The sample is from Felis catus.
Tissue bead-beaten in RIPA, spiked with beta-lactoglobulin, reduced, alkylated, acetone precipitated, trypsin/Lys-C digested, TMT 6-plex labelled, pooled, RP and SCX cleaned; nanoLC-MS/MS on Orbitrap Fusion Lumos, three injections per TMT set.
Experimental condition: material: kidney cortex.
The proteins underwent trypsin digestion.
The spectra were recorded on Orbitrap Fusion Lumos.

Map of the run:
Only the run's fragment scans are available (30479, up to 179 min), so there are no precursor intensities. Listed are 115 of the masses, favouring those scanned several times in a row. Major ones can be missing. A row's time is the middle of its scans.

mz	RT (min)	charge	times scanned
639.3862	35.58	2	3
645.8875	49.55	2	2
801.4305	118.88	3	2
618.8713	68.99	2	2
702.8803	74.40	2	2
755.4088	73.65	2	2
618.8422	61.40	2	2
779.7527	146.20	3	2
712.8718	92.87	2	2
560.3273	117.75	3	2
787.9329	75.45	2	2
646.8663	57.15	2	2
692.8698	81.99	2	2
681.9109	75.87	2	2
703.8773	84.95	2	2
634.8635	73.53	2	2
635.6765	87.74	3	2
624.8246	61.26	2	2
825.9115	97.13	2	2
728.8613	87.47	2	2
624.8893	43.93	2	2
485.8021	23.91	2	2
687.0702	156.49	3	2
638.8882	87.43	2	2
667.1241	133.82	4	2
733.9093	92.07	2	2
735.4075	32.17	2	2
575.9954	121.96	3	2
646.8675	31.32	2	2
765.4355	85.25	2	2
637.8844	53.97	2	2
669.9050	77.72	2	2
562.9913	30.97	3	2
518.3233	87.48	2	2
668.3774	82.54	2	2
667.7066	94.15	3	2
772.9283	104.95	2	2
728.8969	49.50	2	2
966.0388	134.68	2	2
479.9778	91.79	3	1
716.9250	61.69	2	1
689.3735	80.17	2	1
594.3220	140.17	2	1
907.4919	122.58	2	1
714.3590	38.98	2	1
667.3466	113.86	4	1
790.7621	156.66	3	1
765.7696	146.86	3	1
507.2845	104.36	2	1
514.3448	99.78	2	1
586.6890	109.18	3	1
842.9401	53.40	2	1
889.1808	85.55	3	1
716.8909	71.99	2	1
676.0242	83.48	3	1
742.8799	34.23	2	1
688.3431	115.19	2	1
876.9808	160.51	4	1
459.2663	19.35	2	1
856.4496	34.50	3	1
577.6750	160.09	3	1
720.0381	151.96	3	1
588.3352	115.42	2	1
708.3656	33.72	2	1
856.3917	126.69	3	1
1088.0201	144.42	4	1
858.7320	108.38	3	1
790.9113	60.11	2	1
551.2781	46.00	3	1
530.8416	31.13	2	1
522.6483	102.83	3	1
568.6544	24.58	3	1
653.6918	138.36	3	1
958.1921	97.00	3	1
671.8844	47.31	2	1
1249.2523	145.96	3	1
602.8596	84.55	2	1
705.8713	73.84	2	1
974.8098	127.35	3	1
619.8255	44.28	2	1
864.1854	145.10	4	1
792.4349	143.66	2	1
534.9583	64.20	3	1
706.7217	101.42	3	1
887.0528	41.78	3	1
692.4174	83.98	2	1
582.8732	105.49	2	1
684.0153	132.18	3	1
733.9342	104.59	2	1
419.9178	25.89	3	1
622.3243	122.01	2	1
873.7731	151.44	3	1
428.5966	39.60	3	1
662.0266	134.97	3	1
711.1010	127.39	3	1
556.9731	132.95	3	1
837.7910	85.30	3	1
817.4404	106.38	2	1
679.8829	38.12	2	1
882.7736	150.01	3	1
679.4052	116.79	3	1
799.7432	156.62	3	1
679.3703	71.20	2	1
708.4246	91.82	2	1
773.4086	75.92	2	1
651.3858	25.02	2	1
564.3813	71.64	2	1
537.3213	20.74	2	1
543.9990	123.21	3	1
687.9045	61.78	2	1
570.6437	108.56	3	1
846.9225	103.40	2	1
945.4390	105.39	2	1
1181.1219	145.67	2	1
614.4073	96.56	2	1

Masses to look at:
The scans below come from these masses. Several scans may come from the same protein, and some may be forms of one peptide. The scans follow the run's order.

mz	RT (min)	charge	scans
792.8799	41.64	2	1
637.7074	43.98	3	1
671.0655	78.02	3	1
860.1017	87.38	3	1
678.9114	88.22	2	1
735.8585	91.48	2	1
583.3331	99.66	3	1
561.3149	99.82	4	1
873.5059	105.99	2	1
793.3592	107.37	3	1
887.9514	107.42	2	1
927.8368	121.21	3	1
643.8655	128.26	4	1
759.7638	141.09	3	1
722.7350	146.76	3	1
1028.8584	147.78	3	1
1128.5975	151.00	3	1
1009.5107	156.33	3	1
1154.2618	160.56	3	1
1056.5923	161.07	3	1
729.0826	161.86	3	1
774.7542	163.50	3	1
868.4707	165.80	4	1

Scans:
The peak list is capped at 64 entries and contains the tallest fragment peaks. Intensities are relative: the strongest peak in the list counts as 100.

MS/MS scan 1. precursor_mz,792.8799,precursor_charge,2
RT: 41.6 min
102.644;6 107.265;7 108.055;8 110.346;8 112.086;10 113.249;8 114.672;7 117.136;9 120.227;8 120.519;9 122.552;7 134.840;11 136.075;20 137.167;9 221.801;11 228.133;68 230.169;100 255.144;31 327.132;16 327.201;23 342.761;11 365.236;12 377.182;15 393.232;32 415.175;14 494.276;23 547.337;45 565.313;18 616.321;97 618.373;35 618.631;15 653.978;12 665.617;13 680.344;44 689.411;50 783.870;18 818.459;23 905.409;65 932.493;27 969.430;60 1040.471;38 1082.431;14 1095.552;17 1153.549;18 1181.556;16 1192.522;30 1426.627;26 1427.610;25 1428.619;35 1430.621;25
Peaks accounted for: y5 = 616.321, y8 +SSD = 905.409, y11 +TAD = 1192.522, b1 +[TMT6plex]-Y = 393.232, b2 +T = 494.276, b3 +A = 565.313, b4 +D = 680.344, b7 +SSD = 969.430, b8 +A = 1040.471, b9 +L = 1153.549, y2-NH3 = 255.144, y3-NH3 = 415.175, a1 = 365.236, p-H2O 2+ = 783.870, imm(R-NH3) = 112.086, imm(Y) = 136.075, tag ion = 230.169
Hits: {"[TMT6plex]-YTADSSDALC[Carbamidomethyl]PR": 0.99}

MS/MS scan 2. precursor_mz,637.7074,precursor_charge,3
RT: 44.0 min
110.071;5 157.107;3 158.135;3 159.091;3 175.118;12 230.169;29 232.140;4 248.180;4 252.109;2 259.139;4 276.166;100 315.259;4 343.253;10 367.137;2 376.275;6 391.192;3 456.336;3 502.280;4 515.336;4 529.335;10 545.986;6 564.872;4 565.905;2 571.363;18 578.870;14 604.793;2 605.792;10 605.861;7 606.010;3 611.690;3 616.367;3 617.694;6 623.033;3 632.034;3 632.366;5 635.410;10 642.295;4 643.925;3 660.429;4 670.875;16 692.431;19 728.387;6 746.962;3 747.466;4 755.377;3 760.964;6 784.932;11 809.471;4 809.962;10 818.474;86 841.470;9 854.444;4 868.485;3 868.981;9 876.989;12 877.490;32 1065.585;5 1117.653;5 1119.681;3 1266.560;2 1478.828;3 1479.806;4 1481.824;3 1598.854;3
Peaks accounted for: y1 +R = 175.118, y2 +T = 276.166, y3 +D = 391.192, y5 +NH = 642.295, y6 +I = 755.377, y7 +V = 854.444, y9 2+ +K[TMT6plex]E = 670.875, y10 2+ +D = 728.387, y11 2+ +I = 784.932, b1 +[TMT6plex]-L = 343.253, b2 +I = 456.336, b3 +D = 571.363, b5 2+ +K[TMT6plex]E = 529.335, b6 2+ +V = 578.870, b7 2+ +I = 635.410, b8 2+ +N = 692.431, b9 2+ +H = 760.964, b10 2+ +D = 818.474, y1-H2O = 157.107, y2-NH3 = 259.139, b10-H2O 2+ = 809.471, b10-NH3 2+ = 809.962, a1 = 315.259, p-NH3 3+ = 632.034, internal-NH = 252.109, internal-NHD = 367.137, imm(H) = 110.071, tag ion = 230.169, p-NH3 3+ isotope = 632.366
Hits: {"[TMT6plex]-LIDK[TMT6plex]EVINHDTR": 0.99}

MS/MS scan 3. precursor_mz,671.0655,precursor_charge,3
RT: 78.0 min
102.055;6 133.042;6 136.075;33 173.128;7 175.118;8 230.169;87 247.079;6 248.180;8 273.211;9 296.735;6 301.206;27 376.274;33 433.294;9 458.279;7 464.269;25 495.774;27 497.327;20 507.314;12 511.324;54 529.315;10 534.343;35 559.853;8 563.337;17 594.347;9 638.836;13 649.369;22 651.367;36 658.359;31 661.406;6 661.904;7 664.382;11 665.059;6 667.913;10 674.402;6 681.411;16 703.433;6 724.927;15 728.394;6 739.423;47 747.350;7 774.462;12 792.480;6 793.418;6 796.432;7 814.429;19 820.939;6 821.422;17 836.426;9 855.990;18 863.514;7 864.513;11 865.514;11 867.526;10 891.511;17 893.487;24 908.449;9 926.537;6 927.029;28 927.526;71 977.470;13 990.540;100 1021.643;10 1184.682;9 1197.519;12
Peaks accounted for: y1 +K[TMT6plex] = 376.274, y2 +G = 433.294, y3 +T = 534.343, y4 +D = 649.369, y5 +F = 796.432, y6 +P = 893.487, y7 +P = 990.540, y7 2+ = 495.774, y8 2+ +K[TMT6plex] = 674.402, y9 2+ +T = 724.927, y10 2+ +V = 774.462, y11 2+ +Y = 855.990, b1 +[TMT6plex]-A = 301.206, b2 +Y = 464.269, b3 +V = 563.337, b4 +T = 664.382, b5 +K[TMT6plex] = 1021.643, b5 2+ = 511.324, b6 2+ +P = 559.853, b9 2+ +PFD = 739.423, a1 = 273.211, p-H2O 3+ = 665.059, imm(Y) = 136.075, tag ion = 230.169
Hits: {"[TMT6plex]-AYVTK[TMT6plex]PPFDTGK[TMT6plex]": 0.99}

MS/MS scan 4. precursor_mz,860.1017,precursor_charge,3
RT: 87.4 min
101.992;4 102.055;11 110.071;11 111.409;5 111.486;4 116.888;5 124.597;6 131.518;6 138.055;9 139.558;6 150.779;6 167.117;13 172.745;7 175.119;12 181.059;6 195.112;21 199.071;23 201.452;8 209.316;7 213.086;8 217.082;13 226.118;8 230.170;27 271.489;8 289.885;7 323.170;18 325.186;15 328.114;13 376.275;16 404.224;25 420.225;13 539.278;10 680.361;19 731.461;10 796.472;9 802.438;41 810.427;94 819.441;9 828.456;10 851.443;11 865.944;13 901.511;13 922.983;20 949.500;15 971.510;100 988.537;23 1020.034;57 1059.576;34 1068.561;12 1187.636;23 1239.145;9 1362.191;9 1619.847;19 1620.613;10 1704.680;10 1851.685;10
Peaks accounted for: y1 +R = 175.119, y3 +TQ = 404.224, y7 = 802.438, y8 +V = 901.511, y9 +S = 988.537, y10 +A = 1059.576, y11 +Q = 1187.636, y15 = 1619.847, y15 2+ = 810.427, y17 2+ +PQ = 922.983, y18 2+ +P = 971.510, y19 2+ +P = 1020.034, y20 2+ +P = 1068.561, b2 +[Acetyl]-SS = 217.082, y16-NH3 2+ = 865.944, b2-H2O = 199.071, b3-H2O = 328.114, a1 = 102.055, internal-PP-CO = 167.117, internal-PP = 195.112, internal-PQ = 226.118, internal-PPQ = 323.170, internal-PPPQ = 420.225, imm(H) = 110.071
Hits: {"[Acetyl]-SSEPPPPPQPPTHQASVGLLDTQR": 0.99}

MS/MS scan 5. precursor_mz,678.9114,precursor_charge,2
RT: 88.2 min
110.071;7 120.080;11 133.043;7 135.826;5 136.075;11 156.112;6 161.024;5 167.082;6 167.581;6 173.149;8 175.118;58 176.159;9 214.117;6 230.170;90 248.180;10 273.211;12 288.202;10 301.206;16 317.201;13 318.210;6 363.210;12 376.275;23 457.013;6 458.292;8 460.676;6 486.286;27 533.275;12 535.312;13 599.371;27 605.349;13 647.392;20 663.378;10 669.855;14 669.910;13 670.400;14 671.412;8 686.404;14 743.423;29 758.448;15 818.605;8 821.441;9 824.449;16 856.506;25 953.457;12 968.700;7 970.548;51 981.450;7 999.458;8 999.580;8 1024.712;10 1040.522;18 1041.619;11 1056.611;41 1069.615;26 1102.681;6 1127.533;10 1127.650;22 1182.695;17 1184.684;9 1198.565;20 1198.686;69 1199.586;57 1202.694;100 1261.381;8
Peaks accounted for: y1 +R = 175.118, y2 +L = 288.202, y6 = 671.412, y7 +S = 758.448, y10 +GQI = 1056.611, b1 +[TMT6plex]-A = 301.206, b3 +GQ = 486.286, b4 +I = 599.371, b5 +S = 686.404, b6 +G = 743.423, b7 +L = 856.506, b8 +N = 970.548, b9 +V = 1069.615, b10 +L = 1182.695, a1 = 273.211, a3 = 458.292, a9 = 1041.619, p-H2O 2+ = 669.910, p-NH3 2+ = 670.400, tag ion = 230.170
Hits: {"[TMT6plex]-AGQISGLNVLR": 0.99}

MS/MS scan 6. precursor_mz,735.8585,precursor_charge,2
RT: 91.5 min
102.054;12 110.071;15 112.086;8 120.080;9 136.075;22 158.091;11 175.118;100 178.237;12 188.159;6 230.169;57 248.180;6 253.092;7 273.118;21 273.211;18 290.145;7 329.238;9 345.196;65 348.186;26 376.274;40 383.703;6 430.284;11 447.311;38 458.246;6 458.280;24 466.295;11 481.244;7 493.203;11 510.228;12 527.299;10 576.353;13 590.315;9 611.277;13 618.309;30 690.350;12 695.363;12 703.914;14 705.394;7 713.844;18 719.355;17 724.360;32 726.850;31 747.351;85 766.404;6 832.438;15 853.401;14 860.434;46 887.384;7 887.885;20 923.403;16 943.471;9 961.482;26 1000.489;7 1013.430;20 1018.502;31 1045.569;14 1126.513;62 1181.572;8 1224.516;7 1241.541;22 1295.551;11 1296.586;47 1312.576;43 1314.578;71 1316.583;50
Peaks accounted for: y1 +R = 175.118, y2 +D = 290.145, y4 +GY = 510.228, y5 +T = 611.277, y6 +L = 724.360, y7 +E = 853.401, y8 +C[Carbamidomethyl] = 1013.430, y9 +L = 1126.513, b1 +[TMT6plex]-D = 345.196, b2 +L = 458.280, b3 +C[Carbamidomethyl] = 618.309, b4 +E = 747.351, b5 +L = 860.434, b6 +T = 961.482, b7 +G = 1018.502, b8 +Y = 1181.572, b9 +D = 1296.586, y1-NH3 = 158.091, y2-NH3 = 273.118, y4-NH3 = 493.203, b6-H2O = 943.471, b7-H2O = 1000.489, a2 = 430.284, a3 = 590.315, a4 = 719.355, a5 = 832.438, p-H2O 2+ = 726.850, imm(E) = 102.054, imm(R-NH3) = 112.086, imm(Y) = 136.075, tag ion = 230.169
Hits: {"[TMT6plex]-DLC[Carbamidomethyl]ELTGYDR": 0.99}

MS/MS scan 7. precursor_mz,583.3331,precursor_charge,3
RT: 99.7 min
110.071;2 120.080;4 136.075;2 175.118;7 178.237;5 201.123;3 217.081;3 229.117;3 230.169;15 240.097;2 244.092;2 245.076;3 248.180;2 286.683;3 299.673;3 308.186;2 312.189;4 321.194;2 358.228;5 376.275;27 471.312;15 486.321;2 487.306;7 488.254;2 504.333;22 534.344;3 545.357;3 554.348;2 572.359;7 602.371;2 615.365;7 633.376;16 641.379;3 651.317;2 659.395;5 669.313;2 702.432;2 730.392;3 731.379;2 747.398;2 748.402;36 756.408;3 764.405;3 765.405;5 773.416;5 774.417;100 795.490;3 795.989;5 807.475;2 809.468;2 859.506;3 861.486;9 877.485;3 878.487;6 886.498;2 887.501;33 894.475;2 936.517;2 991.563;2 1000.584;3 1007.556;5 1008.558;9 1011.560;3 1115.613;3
Peaks accounted for: y1 +K[TMT6plex] = 376.275, y2 +Q = 504.333, y3 +E = 633.376, y4 +D = 748.402, y5 +I = 861.486, b2 +[TMT6plex]-GA = 358.228, b3 +L = 471.312, b4 +T = 572.359, b5 +S = 659.395, b6 +D = 774.417, b7 +I = 887.501, b8 +I = 1000.584, b9 +D = 1115.613, y2-H2O = 486.321, y2-NH3 = 487.306, y3-H2O = 615.365, y3-H2O 2+ = 308.186, y4-H2O = 730.392, y4-NH3 = 731.379, b4-H2O = 554.348, b5-H2O = 641.379, b6-H2O = 756.408, a7 = 859.506, internal-DI-CO = 201.123, internal-DE-CO = 217.081, internal-DI = 229.117, internal-DE = 245.076, tag ion = 230.169
Hits: {"[TMT6plex]-GALTSDIIDEQK[TMT6plex]": 0.99}

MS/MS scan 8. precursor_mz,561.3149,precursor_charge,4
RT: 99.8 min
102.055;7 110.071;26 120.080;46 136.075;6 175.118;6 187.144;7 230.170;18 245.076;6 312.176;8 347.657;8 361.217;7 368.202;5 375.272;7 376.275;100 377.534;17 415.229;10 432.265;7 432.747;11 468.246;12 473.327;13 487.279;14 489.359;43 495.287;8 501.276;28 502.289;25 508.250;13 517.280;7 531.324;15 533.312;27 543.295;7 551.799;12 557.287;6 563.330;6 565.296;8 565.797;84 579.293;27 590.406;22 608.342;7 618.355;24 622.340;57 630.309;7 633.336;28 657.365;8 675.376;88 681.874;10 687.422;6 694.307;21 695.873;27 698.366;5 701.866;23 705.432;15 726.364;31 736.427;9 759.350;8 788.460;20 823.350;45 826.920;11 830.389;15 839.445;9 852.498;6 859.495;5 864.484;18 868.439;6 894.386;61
Peaks accounted for: y1 +K[TMT6plex] = 376.275, y2 +L = 489.359, y3 +T = 590.406, y4 +D = 705.432, y5 +F = 852.498, b3 +[TMT6plex]-AGH = 495.287, b4 2+ +Q = 312.176, b5 +L = 736.427, b6 +Q = 864.484, b6 2+ = 432.747, b7 2+ +H = 501.276, b8 2+ +E = 565.797, b8 3+ = 377.534, b9 2+ +L = 622.340, b9 3+ = 415.229, b10 2+ +F = 695.873, b12 2+ +FD = 826.920, y4-H2O = 687.422, b8-NH3 2+ = 557.287, b13-H2O 2+ = 868.439, internal-LQHE = 508.250, imm(E) = 102.055, imm(H) = 110.071, imm(F) = 120.080, tag ion = 230.170
Hits: {"[TMT6plex]-AGHQLQHELFFDTLK[TMT6plex]": 0.99}

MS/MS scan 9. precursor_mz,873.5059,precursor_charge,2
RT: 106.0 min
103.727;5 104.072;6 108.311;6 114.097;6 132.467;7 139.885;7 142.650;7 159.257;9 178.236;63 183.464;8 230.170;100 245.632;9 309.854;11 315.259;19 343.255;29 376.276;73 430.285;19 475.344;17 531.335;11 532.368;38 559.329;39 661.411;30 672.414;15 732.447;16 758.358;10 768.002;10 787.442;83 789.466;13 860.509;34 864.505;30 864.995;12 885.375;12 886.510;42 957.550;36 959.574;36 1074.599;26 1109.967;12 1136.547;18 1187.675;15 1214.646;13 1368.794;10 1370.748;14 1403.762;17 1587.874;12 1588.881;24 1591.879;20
Peaks accounted for: y1 +K[TMT6plex] = 376.276, y2 +V = 475.344, y3 +G = 532.368, y4 +E = 661.411, y5 +Q = 789.466, y6 +A = 860.509, y7 +V = 959.574, y8 +D = 1074.599, y9 +I = 1187.675, y11 +SE = 1403.762, b1 +[TMT6plex]-L = 343.255, b2 +S = 430.285, b3 +E = 559.329, b4 +I = 672.414, b5 +D = 787.442, b6 +V = 886.510, b7 +A = 957.550, b9 +QE = 1214.646, b11 +GV = 1370.748, a1 = 315.259, a3 = 531.335, p-H2O 2+ = 864.505, p-NH3 2+ = 864.995, tag ion = 230.170
Hits: {"[TMT6plex]-LSEIDVAQEGVK[TMT6plex]": 0.99}

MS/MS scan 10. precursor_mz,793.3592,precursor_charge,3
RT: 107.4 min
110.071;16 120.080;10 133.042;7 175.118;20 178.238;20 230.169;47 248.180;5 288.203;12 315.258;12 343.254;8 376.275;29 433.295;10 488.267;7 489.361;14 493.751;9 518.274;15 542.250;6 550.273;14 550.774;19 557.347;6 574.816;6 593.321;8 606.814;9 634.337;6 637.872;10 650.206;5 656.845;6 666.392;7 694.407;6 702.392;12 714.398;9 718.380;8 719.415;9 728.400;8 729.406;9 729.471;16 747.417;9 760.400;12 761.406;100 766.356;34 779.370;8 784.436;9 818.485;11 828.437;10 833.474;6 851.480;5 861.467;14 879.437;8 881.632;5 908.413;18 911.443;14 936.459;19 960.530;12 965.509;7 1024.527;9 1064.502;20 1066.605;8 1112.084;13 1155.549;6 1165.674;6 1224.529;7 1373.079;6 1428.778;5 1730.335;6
Peaks accounted for: y1 +R = 175.118, y7 = 779.370, y8 +E = 908.413, y10 +GV = 1064.502, y11 +C[Carbamidomethyl] = 1224.529, b3 +[TMT6plex]-NGS = 488.267, b5 +YD = 766.356, b6 +I = 879.437, b7 +G = 936.459, imm(C(cam)) = 133.042, tag ion = 230.169
Hits: {"[TMT6plex]-NGSYDIGM[Oxidation]AC[Carbamidomethyl]GVESMSLADR": 0.90}

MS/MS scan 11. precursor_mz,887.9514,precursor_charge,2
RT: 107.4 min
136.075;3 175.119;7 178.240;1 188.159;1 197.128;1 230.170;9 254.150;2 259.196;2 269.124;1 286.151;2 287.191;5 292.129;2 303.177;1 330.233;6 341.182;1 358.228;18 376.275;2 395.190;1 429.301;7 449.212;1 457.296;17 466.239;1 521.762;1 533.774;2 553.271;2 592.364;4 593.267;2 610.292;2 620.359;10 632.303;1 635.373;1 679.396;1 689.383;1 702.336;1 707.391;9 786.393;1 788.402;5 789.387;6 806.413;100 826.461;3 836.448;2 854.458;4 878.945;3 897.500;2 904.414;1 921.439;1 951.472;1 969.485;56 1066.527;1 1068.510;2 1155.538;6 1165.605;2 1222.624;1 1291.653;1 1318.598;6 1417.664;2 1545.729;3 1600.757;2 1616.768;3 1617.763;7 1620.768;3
Peaks accounted for: y1 +R = 175.119, y2 +Q = 303.177, y3 +Y = 466.239, y4 +S = 553.271, y5 +G = 610.292, y7 +PV = 806.413, y8 +D = 921.439, y9 +F = 1068.510, y10 +S = 1155.538, y11 +Y = 1318.598, y12 +V = 1417.664, b1 +[TMT6plex]-G = 287.191, b2 +A = 358.228, b3 +V = 457.296, b4 +Y = 620.359, b5 +S = 707.391, b6 +F = 854.458, b7 +D = 969.485, b9 +PV = 1165.605, b10 +G = 1222.624, y2-NH3 = 286.151, y3-NH3 = 449.212, y5-NH3 = 593.267, y7-H2O = 788.402, y7-NH3 = 789.387, y8-NH3 = 904.414, b5-H2O = 689.383, b6-H2O = 836.448, b7-H2O = 951.472, b11-H2O = 1291.653, a1 = 259.196, a2 = 330.233, a3 = 429.301, a4 = 592.364, a5 = 679.396, a6 = 826.461, p-H2O 2+ = 878.945, internal-PV = 197.128, internal-PVG = 254.150, internal-YQ = 292.129, internal-PVGS = 341.182, internal-PVGSYQ = 632.303, imm(Y) = 136.075, tag ion = 230.170
Hits: {"[TMT6plex]-GAVYSFDPVGSYQR": 0.99}

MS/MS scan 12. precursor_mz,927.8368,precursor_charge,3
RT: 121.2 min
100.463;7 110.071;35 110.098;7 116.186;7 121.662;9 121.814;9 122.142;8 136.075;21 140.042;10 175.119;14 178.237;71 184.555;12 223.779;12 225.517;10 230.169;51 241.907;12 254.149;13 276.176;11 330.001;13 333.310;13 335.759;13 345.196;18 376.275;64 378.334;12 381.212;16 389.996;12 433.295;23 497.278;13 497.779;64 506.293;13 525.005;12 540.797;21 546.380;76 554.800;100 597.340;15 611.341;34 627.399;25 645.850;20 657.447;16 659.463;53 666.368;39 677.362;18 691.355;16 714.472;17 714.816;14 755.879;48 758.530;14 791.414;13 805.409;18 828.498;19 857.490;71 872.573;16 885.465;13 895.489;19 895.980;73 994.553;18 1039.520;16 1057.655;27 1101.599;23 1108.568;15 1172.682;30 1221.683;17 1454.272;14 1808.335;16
Peaks accounted for: y1 +K[TMT6plex] = 376.275, y3 +GL = 546.380, y4 +I = 659.463, y5 +V = 758.530, y6 +N = 872.573, y8 +GQ = 1057.655, y9 +N[Deamidated] = 1172.682, b4 = 627.399, b6 +TE = 857.490, b7 +H = 994.553, b7 2+ = 497.779, b8 2+ +N = 554.800, b9 +I = 1221.683, b9 2+ = 611.341, b10 2+ +C[Carbamidomethyl] = 691.355, b11 2+ +E = 755.879, b12 2+ +V = 805.409, y14-H2O 2+ = 885.465, imm(H) = 110.071, tag ion = 230.169
Hits: {"[TMT6plex]-NGLLTEHNIC[Carbamidomethyl]EVN[Deamidated]GQNVIGLK[TMT6plex]": 0.90}

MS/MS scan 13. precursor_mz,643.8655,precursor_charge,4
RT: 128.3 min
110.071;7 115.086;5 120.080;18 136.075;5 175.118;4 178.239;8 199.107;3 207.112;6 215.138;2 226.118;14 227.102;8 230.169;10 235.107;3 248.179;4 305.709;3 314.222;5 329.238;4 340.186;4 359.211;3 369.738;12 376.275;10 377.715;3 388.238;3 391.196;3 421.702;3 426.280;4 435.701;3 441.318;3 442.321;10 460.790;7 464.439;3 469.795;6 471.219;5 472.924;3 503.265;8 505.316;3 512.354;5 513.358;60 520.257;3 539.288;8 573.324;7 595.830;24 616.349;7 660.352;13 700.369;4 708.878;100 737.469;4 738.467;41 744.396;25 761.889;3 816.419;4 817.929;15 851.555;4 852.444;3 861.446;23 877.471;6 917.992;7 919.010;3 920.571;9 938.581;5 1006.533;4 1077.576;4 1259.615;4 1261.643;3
Peaks accounted for: y1 +K[TMT6plex] = 376.275, y6 = 1006.533, y7 +A = 1077.576, y7 2+ = 539.288, y8 2+ +I = 595.830, y9 2+ +E = 660.352, y10 2+ +P = 708.878, y10 3+ = 472.924, y11 2+ +A = 744.396, y12 2+ +F = 817.929, y13 2+ +S = 861.446, y14 2+ +I = 917.992, b1 +[TMT6plex]-V = 329.238, b2 +L = 442.321, b3 +A = 513.358, b5 +PQ = 738.467, b6 +I = 851.555, b7 +S = 938.581, y10-NH3 2+ = 700.369, y13-H2O 2+ = 852.444, b7-H2O = 920.571, internal-PE-CO = 199.107, internal-SF-CO = 207.112, internal-PQ = 226.118, internal-PE = 227.102, internal-SF = 235.107, internal-PEI = 340.186, imm(F) = 120.080, tag ion = 230.169
Hits: {"[TMT6plex]-VLAPQISFAPEIASEEERK[TMT6plex]": 0.99}

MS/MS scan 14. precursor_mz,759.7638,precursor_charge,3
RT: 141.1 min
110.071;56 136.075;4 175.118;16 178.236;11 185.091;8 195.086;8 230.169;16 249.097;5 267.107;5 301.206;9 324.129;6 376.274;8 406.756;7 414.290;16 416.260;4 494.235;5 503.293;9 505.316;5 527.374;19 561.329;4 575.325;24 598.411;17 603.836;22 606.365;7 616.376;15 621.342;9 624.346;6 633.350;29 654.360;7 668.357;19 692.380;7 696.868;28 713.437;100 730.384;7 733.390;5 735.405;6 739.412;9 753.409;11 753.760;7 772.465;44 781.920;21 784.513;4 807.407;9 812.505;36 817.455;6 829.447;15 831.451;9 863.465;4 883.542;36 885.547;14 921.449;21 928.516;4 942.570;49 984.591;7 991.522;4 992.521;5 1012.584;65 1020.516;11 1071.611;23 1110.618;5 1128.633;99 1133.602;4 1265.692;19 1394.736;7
Peaks accounted for: y1 +R = 175.118, y4 +AAV = 416.260, y5 +S = 503.293, y6 +L = 616.376, y8 +GV = 772.465, y9 +L = 885.547, y10 +G = 942.570, y11 +E = 1071.611, y12 +G = 1128.633, y13 +H = 1265.692, y13 2+ = 633.350, y14 +E = 1394.736, y15 2+ +A = 733.390, b1 +[TMT6plex]-A = 301.206, b2 +L = 414.290, b3 +L = 527.374, b4 +A = 598.411, b5 +D = 713.437, b6 +V = 812.505, b7 +A = 883.542, b8 +E = 1012.584, b9 2+ +H = 575.325, b10 2+ +G = 603.836, b11 2+ +E = 668.357, b12 2+ +G = 696.868, b13 2+ +L = 753.409, b14 2+ +G = 781.920, b15 2+ +V = 831.451, y12-H2O = 1110.618, y13-H2O 2+ = 624.346, a6 = 784.513, a8 = 984.591, p-H2O 3+ = 753.760, internal-HG = 195.086, internal-EH-H2O = 249.097, internal-EH = 267.107, internal-EHG = 324.129, imm(H) = 110.071, tag ion = 230.169
Hits: {"[TMT6plex]-ALLADVAEHGEGLGVLSAAVR": 0.99}

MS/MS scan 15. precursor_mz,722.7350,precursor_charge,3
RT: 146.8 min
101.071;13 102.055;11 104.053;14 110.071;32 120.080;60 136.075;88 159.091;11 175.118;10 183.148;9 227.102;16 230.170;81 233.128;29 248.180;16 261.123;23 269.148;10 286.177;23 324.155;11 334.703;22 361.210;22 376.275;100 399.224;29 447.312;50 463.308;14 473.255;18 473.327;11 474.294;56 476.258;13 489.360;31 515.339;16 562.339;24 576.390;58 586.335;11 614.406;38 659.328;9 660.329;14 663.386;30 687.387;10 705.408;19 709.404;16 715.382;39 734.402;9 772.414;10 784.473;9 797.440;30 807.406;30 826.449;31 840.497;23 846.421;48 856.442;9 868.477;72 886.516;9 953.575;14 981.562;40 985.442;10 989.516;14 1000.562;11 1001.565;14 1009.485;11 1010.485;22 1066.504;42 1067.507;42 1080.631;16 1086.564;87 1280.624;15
Peaks accounted for: y1 +K[TMT6plex] = 376.275, y2 +A = 447.312, y3 +D = 562.339, y4 +T = 663.386, y5 +Y = 826.449, y6 +Y = 989.516, y7 +P = 1086.564, b1 +[TMT6plex]-M = 361.210, b2 +L = 474.294, b5 +PPE = 797.440, b6 +A = 868.477, b7 +L = 981.562, b8 +V = 1080.631, internal-PPE = 324.155, imm(E) = 102.055, imm(M) = 104.053, imm(Y) = 136.075, tag ion = 230.170
Hits: {"[TMT6plex]-MLPPEALVPYYTDAK[TMT6plex]": 0.99}

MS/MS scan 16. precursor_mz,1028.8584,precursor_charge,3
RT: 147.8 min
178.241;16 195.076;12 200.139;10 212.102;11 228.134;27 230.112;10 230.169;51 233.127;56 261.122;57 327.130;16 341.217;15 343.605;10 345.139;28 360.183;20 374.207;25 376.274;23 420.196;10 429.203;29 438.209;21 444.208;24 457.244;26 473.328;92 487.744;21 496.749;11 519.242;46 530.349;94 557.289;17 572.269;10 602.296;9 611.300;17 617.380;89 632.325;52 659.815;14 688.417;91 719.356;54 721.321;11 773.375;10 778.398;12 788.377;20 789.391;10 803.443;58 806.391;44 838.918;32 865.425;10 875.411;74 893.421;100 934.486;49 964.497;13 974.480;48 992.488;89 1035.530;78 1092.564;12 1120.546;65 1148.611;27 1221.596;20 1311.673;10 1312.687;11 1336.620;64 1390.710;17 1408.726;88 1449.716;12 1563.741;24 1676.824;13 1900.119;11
Peaks accounted for: y1 +K[TMT6plex] = 376.274, y2 +P = 473.328, y3 +G = 530.349, y4 +S = 617.380, y5 +A = 688.417, y6 +D = 803.443, y7 +M = 934.486, y8 +T = 1035.530, y9 +L = 1148.611, y10 +Y = 1311.673, y11 +P = 1408.726, b2 +[TMT6plex]-C[Carbamidomethyl]E = 519.242, b3 +L = 632.325, b4 +S = 719.356, b5 +S = 806.391, b6 +S = 893.421, b7 +V = 992.488, b8 +Q = 1120.546, b9 +T = 1221.596, b10 +D = 1336.620, b11 +I = 1449.716, b12 +N = 1563.741, b13 +L = 1676.824, y11-H2O = 1390.710, b5-H2O = 788.377, b6-H2O = 875.411, b7-H2O = 974.480, a5 = 778.398, a6 = 865.425, a7 = 964.497, internal-VQ-CO = 200.139, internal-QT-H2O = 212.102, internal-VQ = 228.134, internal-QT = 230.112, internal-PY-CO = 233.127, internal-PY = 261.122, internal-QTD-H2O = 327.130, internal-INL = 341.217, internal-QTD = 345.139, internal-LPY = 374.207, internal-VQTD = 444.208, internal-PYLTMD = 721.321, tag ion = 230.169, y10 isotope = 1312.687
Hits: {"[TMT6plex]-C[Carbamidomethyl]ELSSSVQTDINLPYLTMDASGPK[TMT6plex]": 0.99}

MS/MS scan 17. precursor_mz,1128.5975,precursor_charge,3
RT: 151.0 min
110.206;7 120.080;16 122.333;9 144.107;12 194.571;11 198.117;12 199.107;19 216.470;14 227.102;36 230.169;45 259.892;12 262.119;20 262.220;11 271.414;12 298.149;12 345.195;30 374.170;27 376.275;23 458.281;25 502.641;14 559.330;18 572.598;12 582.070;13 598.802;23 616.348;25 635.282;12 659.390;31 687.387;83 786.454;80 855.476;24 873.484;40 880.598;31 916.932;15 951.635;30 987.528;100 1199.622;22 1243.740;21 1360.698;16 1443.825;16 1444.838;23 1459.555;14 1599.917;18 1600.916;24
Peaks accounted for: y1 +K[TMT6plex] = 376.275, y3 +FK[TMT6plex] = 880.598, y4 +A = 951.635, y6 +YE = 1243.740, y8 +EA = 1443.825, y10 +GV = 1599.917, b1 +[TMT6plex]-D = 345.195, b2 +I = 458.281, b3 +T = 559.330, b4 +G = 616.348, b5 +A = 687.387, b6 +V = 786.454, b7 +S = 873.484, b8 +N = 987.528, b11 +PEF = 1360.698, b7-H2O = 855.476, a5 = 659.390, internal-PE-CO = 199.107, internal-PE = 227.102, internal-FN = 262.119, internal-PEF = 374.170, internal-PEFFN = 635.282, imm(F) = 120.080, tag ion = 230.169, y8 isotope = 1444.838, y10 isotope = 1600.916
Hits: {"[TMT6plex]-DITGAVSNPEFFNYGVEAYEAFK[TMT6plex]K[TMT6plex]": 0.99}

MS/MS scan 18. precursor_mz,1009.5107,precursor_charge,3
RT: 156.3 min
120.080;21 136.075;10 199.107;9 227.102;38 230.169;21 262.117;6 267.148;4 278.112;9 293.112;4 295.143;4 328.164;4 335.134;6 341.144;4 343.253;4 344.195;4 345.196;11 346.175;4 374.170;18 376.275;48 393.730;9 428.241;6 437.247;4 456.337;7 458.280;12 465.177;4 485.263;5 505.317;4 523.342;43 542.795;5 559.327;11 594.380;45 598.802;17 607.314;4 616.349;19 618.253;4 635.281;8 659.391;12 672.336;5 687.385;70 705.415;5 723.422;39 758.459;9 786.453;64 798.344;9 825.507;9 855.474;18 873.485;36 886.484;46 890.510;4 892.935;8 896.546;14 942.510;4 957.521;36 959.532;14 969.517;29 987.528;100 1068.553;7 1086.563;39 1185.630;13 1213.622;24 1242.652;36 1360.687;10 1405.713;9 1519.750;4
Compared with scan 17, this peptide measures about 357.26 Da lighter. Shared peaks include that scan's b3, b4, b5, b6, b7, b8, b11 and y1. Shifted by that mass: that scan's y3 to 523.342 (y2 here), y4 to 594.380 (y3 here), y6 to 886.484 (y5 here), y8 to 1086.563 (y7 here), y10 to 1242.652 (y9 here).
Peaks accounted for: y1 +K[TMT6plex] = 376.275, y2 +F = 523.342, y3 +A = 594.380, y4 +E = 723.422, y5 +Y = 886.484, y6 +A = 957.521, y7 +E = 1086.563, y8 +V = 1185.630, y9 +G = 1242.652, y10 +Y = 1405.713, y11 +N = 1519.750, b1 +[TMT6plex]-D = 345.196, b2 +I = 458.280, b3 +T = 559.327, b4 +G = 616.349, b5 +A = 687.385, b6 +V = 786.453, b7 +S = 873.485, b8 +N = 987.528, b10 +PE = 1213.622, b11 +F = 1360.687, y4-H2O = 705.415, y7-H2O = 1068.553, b7-H2O = 855.474, b8-H2O = 969.517, a5 = 659.391, a6 = 758.459, a8 = 959.532, internal-PE-CO = 199.107, internal-PE = 227.102, internal-FN = 262.117, internal-FF-CO = 267.148, internal-NY = 278.112, internal-YE = 293.112, internal-FF = 295.143, internal-NYG = 335.134, internal-NPE = 341.144, internal-PEF = 374.170, internal-PEFFN = 635.281, internal-PEFFNY = 798.344, imm(F) = 120.080, imm(Y) = 136.075, tag ion = 230.169
Hits: {"[TMT6plex]-DITGAVSNPEFFNYGVEAYEAFK[TMT6plex]": 0.99}

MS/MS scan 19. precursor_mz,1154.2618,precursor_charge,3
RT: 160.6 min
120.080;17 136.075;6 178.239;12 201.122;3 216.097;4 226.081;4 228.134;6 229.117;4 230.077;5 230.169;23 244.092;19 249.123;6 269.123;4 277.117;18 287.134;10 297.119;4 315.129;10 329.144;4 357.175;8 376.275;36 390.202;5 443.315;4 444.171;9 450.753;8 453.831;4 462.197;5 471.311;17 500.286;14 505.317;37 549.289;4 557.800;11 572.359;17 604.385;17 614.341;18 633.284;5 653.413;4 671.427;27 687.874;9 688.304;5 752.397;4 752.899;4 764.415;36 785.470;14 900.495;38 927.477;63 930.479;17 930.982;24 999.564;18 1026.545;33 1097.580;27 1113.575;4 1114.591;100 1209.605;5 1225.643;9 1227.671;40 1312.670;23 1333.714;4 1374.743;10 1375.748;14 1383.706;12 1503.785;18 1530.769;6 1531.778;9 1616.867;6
Peaks accounted for: y1 +K[TMT6plex] = 376.275, y2 +E = 505.317, y3 +V = 604.385, y4 +C[Carbamidomethyl] = 764.415, y5 +Y = 927.477, y6 +V = 1026.545, y7 +A = 1097.580, y8 +Q = 1225.643, y9 +S = 1312.670, y10 +A = 1383.706, y11 +F = 1530.769, b3 +[TMT6plex]-AGL = 471.311, b4 +T = 572.359, b5 +V = 671.427, b6 +N = 785.470, b7 +D = 900.495, b8 +V = 999.564, b9 +D = 1114.591, b10 +I = 1227.671, b11 +F = 1374.743, b12 +E = 1503.785, b13 +I = 1616.867, b5-H2O = 653.413, a3 = 443.315, internal-TV = 201.122, internal-SQ = 216.097, internal-NE-H2O = 226.081, internal-IN = 228.134, internal-DI = 229.117, internal-ND = 230.077, internal-NE = 244.092, internal-FE-CO = 249.123, internal-ASQ-H2O = 269.123, internal-FE = 277.117, internal-ASQ = 287.134, internal-NEA-H2O = 297.119, internal-NEA = 315.129, internal-VND = 329.144, internal-EIN = 357.175, internal-IFE = 390.202, internal-NDVD = 444.171, internal-NEAF = 462.197, imm(F) = 120.080, imm(Y) = 136.075, tag ion = 230.169, b11 isotope = 1375.748, y11 isotope = 1531.778
Hits: {"[TMT6plex]-AGLTVNDVDIFEINEAFASQAVYC[Carbamidomethyl]VEK[TMT6plex]": 0.99}

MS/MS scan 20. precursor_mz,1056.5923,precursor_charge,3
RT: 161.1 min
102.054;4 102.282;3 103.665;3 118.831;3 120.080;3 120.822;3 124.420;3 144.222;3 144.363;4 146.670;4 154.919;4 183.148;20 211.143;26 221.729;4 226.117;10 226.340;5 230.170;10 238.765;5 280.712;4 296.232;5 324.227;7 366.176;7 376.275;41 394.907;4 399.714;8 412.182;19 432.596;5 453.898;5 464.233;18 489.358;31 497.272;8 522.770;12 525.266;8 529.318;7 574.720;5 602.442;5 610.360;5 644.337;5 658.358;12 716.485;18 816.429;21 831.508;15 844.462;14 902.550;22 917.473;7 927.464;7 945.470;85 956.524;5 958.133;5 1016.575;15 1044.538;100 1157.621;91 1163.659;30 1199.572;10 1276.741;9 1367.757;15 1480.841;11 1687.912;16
Peaks accounted for: y1 +K[TMT6plex] = 376.275, y2 +I = 489.358, y3 +I = 602.442, y4 +N = 716.485, y5 +D = 831.508, y6 +A = 902.550, y8 +FN = 1163.659, y9 +I = 1276.741, y14 = 1687.912, y14 2+ = 844.462, b3 +[TMT6plex]-GIE = 529.318, b4 +E = 658.358, b6 +GT = 816.429, b7 +E = 945.470, b8 +V = 1044.538, b9 +I = 1157.621, b11 +PL = 1367.757, b12 +I = 1480.841, b7-H2O = 927.464, a7 = 917.473, internal-IP-CO = 183.148, internal-IP = 211.143, internal-PGA = 226.117, internal-IPL = 324.227, internal-PGAGE = 412.182, internal-PGAGEI = 525.266, imm(E) = 102.054, imm(F) = 120.080, tag ion = 230.170
Hits: {"[TMT6plex]-GIEEGTEVIPLIPGAGEIFNADNIIK[TMT6plex]": 0.99}

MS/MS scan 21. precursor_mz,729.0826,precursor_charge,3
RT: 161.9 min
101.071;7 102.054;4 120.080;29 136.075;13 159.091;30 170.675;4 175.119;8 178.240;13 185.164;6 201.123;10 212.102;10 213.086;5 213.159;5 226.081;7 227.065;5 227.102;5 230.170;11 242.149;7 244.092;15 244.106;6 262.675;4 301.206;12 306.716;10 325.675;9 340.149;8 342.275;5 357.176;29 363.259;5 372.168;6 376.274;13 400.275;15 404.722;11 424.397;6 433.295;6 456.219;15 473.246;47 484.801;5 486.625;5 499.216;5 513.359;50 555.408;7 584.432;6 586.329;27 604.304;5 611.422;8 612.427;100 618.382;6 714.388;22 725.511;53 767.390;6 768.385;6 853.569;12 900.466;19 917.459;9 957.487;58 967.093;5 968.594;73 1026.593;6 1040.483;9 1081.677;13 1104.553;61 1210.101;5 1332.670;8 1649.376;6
Peaks accounted for: y1 +R = 175.119, y4 +PNS = 473.246, y5 +L = 586.329, y6 +Q = 714.388, y7 +W = 900.466, y8 +G = 957.487, y9 +F = 1104.553, y11 +DI = 1332.670, b1 +[TMT6plex]-A = 301.206, b2 +V = 400.275, b3 +I = 513.359, b4 +V = 612.427, b5 +I = 725.511, b6 +Q = 853.569, b7 +D = 968.594, b8 +I = 1081.677, y4-NH3 = 456.219, a4 = 584.432, internal-VI-CO = 185.164, internal-PN = 212.102, internal-VI = 213.159, internal-IQ = 242.149, internal-QD = 244.092, internal-GW = 244.106, internal-IQD = 357.176, internal-GWQ = 372.168, imm(Q) = 101.071, imm(F) = 120.080, imm(W) = 159.091, tag ion = 230.170
Hits: {"[TMT6plex]-AVIVIQDIFGWQLPNSR": 0.99}

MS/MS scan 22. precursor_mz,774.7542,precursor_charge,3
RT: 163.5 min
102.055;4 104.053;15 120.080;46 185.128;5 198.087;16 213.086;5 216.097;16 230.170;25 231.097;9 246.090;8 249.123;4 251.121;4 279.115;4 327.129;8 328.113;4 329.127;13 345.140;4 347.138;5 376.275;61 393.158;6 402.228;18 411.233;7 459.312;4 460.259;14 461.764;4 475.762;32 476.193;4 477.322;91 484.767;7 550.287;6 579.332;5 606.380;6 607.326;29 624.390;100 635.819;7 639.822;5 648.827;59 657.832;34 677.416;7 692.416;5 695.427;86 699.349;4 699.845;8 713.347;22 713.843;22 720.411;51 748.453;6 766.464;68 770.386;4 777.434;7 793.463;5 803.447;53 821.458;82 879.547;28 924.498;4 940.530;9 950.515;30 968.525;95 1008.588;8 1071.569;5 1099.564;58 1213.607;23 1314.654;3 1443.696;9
Peaks accounted for: y1 +K[TMT6plex] = 376.275, y2 +T = 477.322, y3 +F = 624.390, y4 +A = 695.427, y5 +A = 766.464, y6 +L = 879.547, y7 +E = 1008.588, b2 +[TMT6plex]-TE = 460.259, b3 +F = 607.326, b4 +L = 720.411, b5 +T = 821.458, b6 +F = 968.525, b7 +M = 1099.564, b8 +N = 1213.607, b9 +T = 1314.654, b10 +E = 1443.696, y2-H2O = 459.312, y3-H2O = 606.380, y4-H2O = 677.416, y5-H2O = 748.453, b5-H2O = 803.447, b6-H2O = 950.515, a3 = 579.332, a4 = 692.416, a5 = 793.463, a6 = 940.530, a7 = 1071.569, internal-LA = 185.128, internal-NT-H2O = 198.087, internal-TE-H2O = 213.086, internal-NT = 216.097, internal-TE = 231.097, internal-MN = 246.090, internal-TF = 249.123, internal-FM-CO = 251.121, internal-FM = 279.115, internal-NTE-H2O = 327.129, internal-MNT-H2O = 329.127, internal-NTE = 345.140, internal-MNT = 347.138, internal-FMN = 393.158, imm(E) = 102.055, imm(M) = 104.053, imm(F) = 120.080, tag ion = 230.170
Hits: {"[TMT6plex]-TEFLTFMNTELAAFTK[TMT6plex]": 0.99}

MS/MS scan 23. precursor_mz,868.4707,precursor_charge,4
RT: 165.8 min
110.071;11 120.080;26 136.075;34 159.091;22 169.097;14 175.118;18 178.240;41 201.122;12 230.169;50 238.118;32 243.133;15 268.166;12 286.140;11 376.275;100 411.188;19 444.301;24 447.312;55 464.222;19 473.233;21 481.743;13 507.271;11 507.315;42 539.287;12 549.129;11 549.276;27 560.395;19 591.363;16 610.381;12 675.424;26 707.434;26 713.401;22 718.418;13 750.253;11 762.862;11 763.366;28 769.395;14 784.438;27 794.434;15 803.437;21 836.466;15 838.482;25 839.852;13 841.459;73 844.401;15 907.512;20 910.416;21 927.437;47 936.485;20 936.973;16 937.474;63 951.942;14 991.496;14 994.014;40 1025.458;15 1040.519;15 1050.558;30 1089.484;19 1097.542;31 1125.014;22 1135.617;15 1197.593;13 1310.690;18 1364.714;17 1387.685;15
Peaks accounted for: y1 +K[TMT6plex] = 376.275, y2 +A = 447.312, y3 +I = 560.395, y4 +D = 675.424, y5 +Y = 838.482, y9 = 1310.690, b2 +[TMT6plex]-TL = 444.301, b5 +PGD = 713.401, b6 +A = 784.438, b7 +G = 841.459, b12 = 1364.714, internal-LPG = 268.166, internal-PPTD = 411.188, imm(Y) = 136.075, tag ion = 230.169
Hits: {"[TMT6plex]-TLPGDAGPPTDIQLVTQQVIQC[Carbamidomethyl]AYDIAK[TMT6plex]": 0.90}

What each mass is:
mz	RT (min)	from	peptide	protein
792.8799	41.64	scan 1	[TMT6plex]-YTADSSDALC[Carbamidomethyl]PR	IARS2
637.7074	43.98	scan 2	[TMT6plex]-LIDK[TMT6plex]EVINHDTR	CYB5R3
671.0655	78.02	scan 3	[TMT6plex]-AYVTK[TMT6plex]PPFDTGK[TMT6plex]	CMBL
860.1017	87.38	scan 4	[Acetyl]-SSEPPPPPQPPTHQASVGLLDTQR	CARHSP1
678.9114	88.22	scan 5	[TMT6plex]-AGQISGLNVLR	HSPA9
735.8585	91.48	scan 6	[TMT6plex]-DLC[Carbamidomethyl]ELTGYDR	GLDC
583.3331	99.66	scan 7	[TMT6plex]-GALTSDIIDEQK[TMT6plex]	NQO2
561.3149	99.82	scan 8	[TMT6plex]-AGHQLQHELFFDTLK[TMT6plex]	GLDC
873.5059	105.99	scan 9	[TMT6plex]-LSEIDVAQEGVK[TMT6plex]	EF-hand domain family member D1 (A0ABI7YDQ4)
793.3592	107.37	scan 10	[TMT6plex]-NGSYDIGM[Oxidation]AC[Carbamidomethyl]GVESMSLADR	ACAA1
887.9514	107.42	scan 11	[TMT6plex]-GAVYSFDPVGSYQR	PSMB1
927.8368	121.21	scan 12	[TMT6plex]-NGLLTEHNIC[Carbamidomethyl]EVN[Deamidated]GQNVIGLK[TMT6plex]	SDCBP
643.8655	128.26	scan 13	[TMT6plex]-VLAPQISFAPEIASEEERK[TMT6plex]	NQO2
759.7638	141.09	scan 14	[TMT6plex]-ALLADVAEHGEGLGVLSAAVR	AMN
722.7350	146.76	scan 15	[TMT6plex]-MLPPEALVPYYTDAK[TMT6plex]	MRPL15
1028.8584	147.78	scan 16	[TMT6plex]-C[Carbamidomethyl]ELSSSVQTDINLPYLTMDASGPK[TMT6plex]	HSPA9
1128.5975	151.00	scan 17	[TMT6plex]-DITGAVSNPEFFNYGVEAYEAFK[TMT6plex]K[TMT6plex]	NQO2
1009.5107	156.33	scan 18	[TMT6plex]-DITGAVSNPEFFNYGVEAYEAFK[TMT6plex]	NQO2
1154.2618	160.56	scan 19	[TMT6plex]-AGLTVNDVDIFEINEAFASQAVYC[Carbamidomethyl]VEK[TMT6plex]	ACAA1
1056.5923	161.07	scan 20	[TMT6plex]-GIEEGTEVIPLIPGAGEIFNADNIIK[TMT6plex]	ABCD3
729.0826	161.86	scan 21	[TMT6plex]-AVIVIQDIFGWQLPNSR	CMBL
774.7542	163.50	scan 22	[TMT6plex]-TEFLTFMNTELAAFTK[TMT6plex]	S100A11
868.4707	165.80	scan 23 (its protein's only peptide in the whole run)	[TMT6plex]-TLPGDAGPPTDIQLVTQQVIQC[Carbamidomethyl]AYDIAK[TMT6plex]	GIT2 (rests on one peptide)

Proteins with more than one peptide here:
- Scans 3 and 21: 2 peptides of Carboxymethylenebutenolidase homolog (CMBL, A0ABI7ZC23). These scans cover residues 32-60 of its 245 residues.
- Scans 5 and 16: 2 peptides of Stress-70 protein, mitochondrial (HSPA9, A0ABI7Z9Y6). These scans cover residues 208-218 and 317-340 of its 679 residues.
- Scans 6 and 8: 2 peptides of Glycine cleavage system P protein (GLDC, A0ABI7X759). These scans cover residues 424-438 and 600-609 of its 1019 residues.
- Scans 7, 13, 17 and 18: 4 peptides of N-ribosyldihydronicotinamide:quinone dehydrogenase 2 (NQO2, A0ABI7XSZ0). These scans cover residues 55-90 and 184-202 of its 231 residues.
- Scans 10 and 19: 2 peptides of Acetyl-CoA acyltransferase 1 (ACAA1, A0ABI7WP67). These scans cover residues 141-160 and 334-360 of its 426 residues.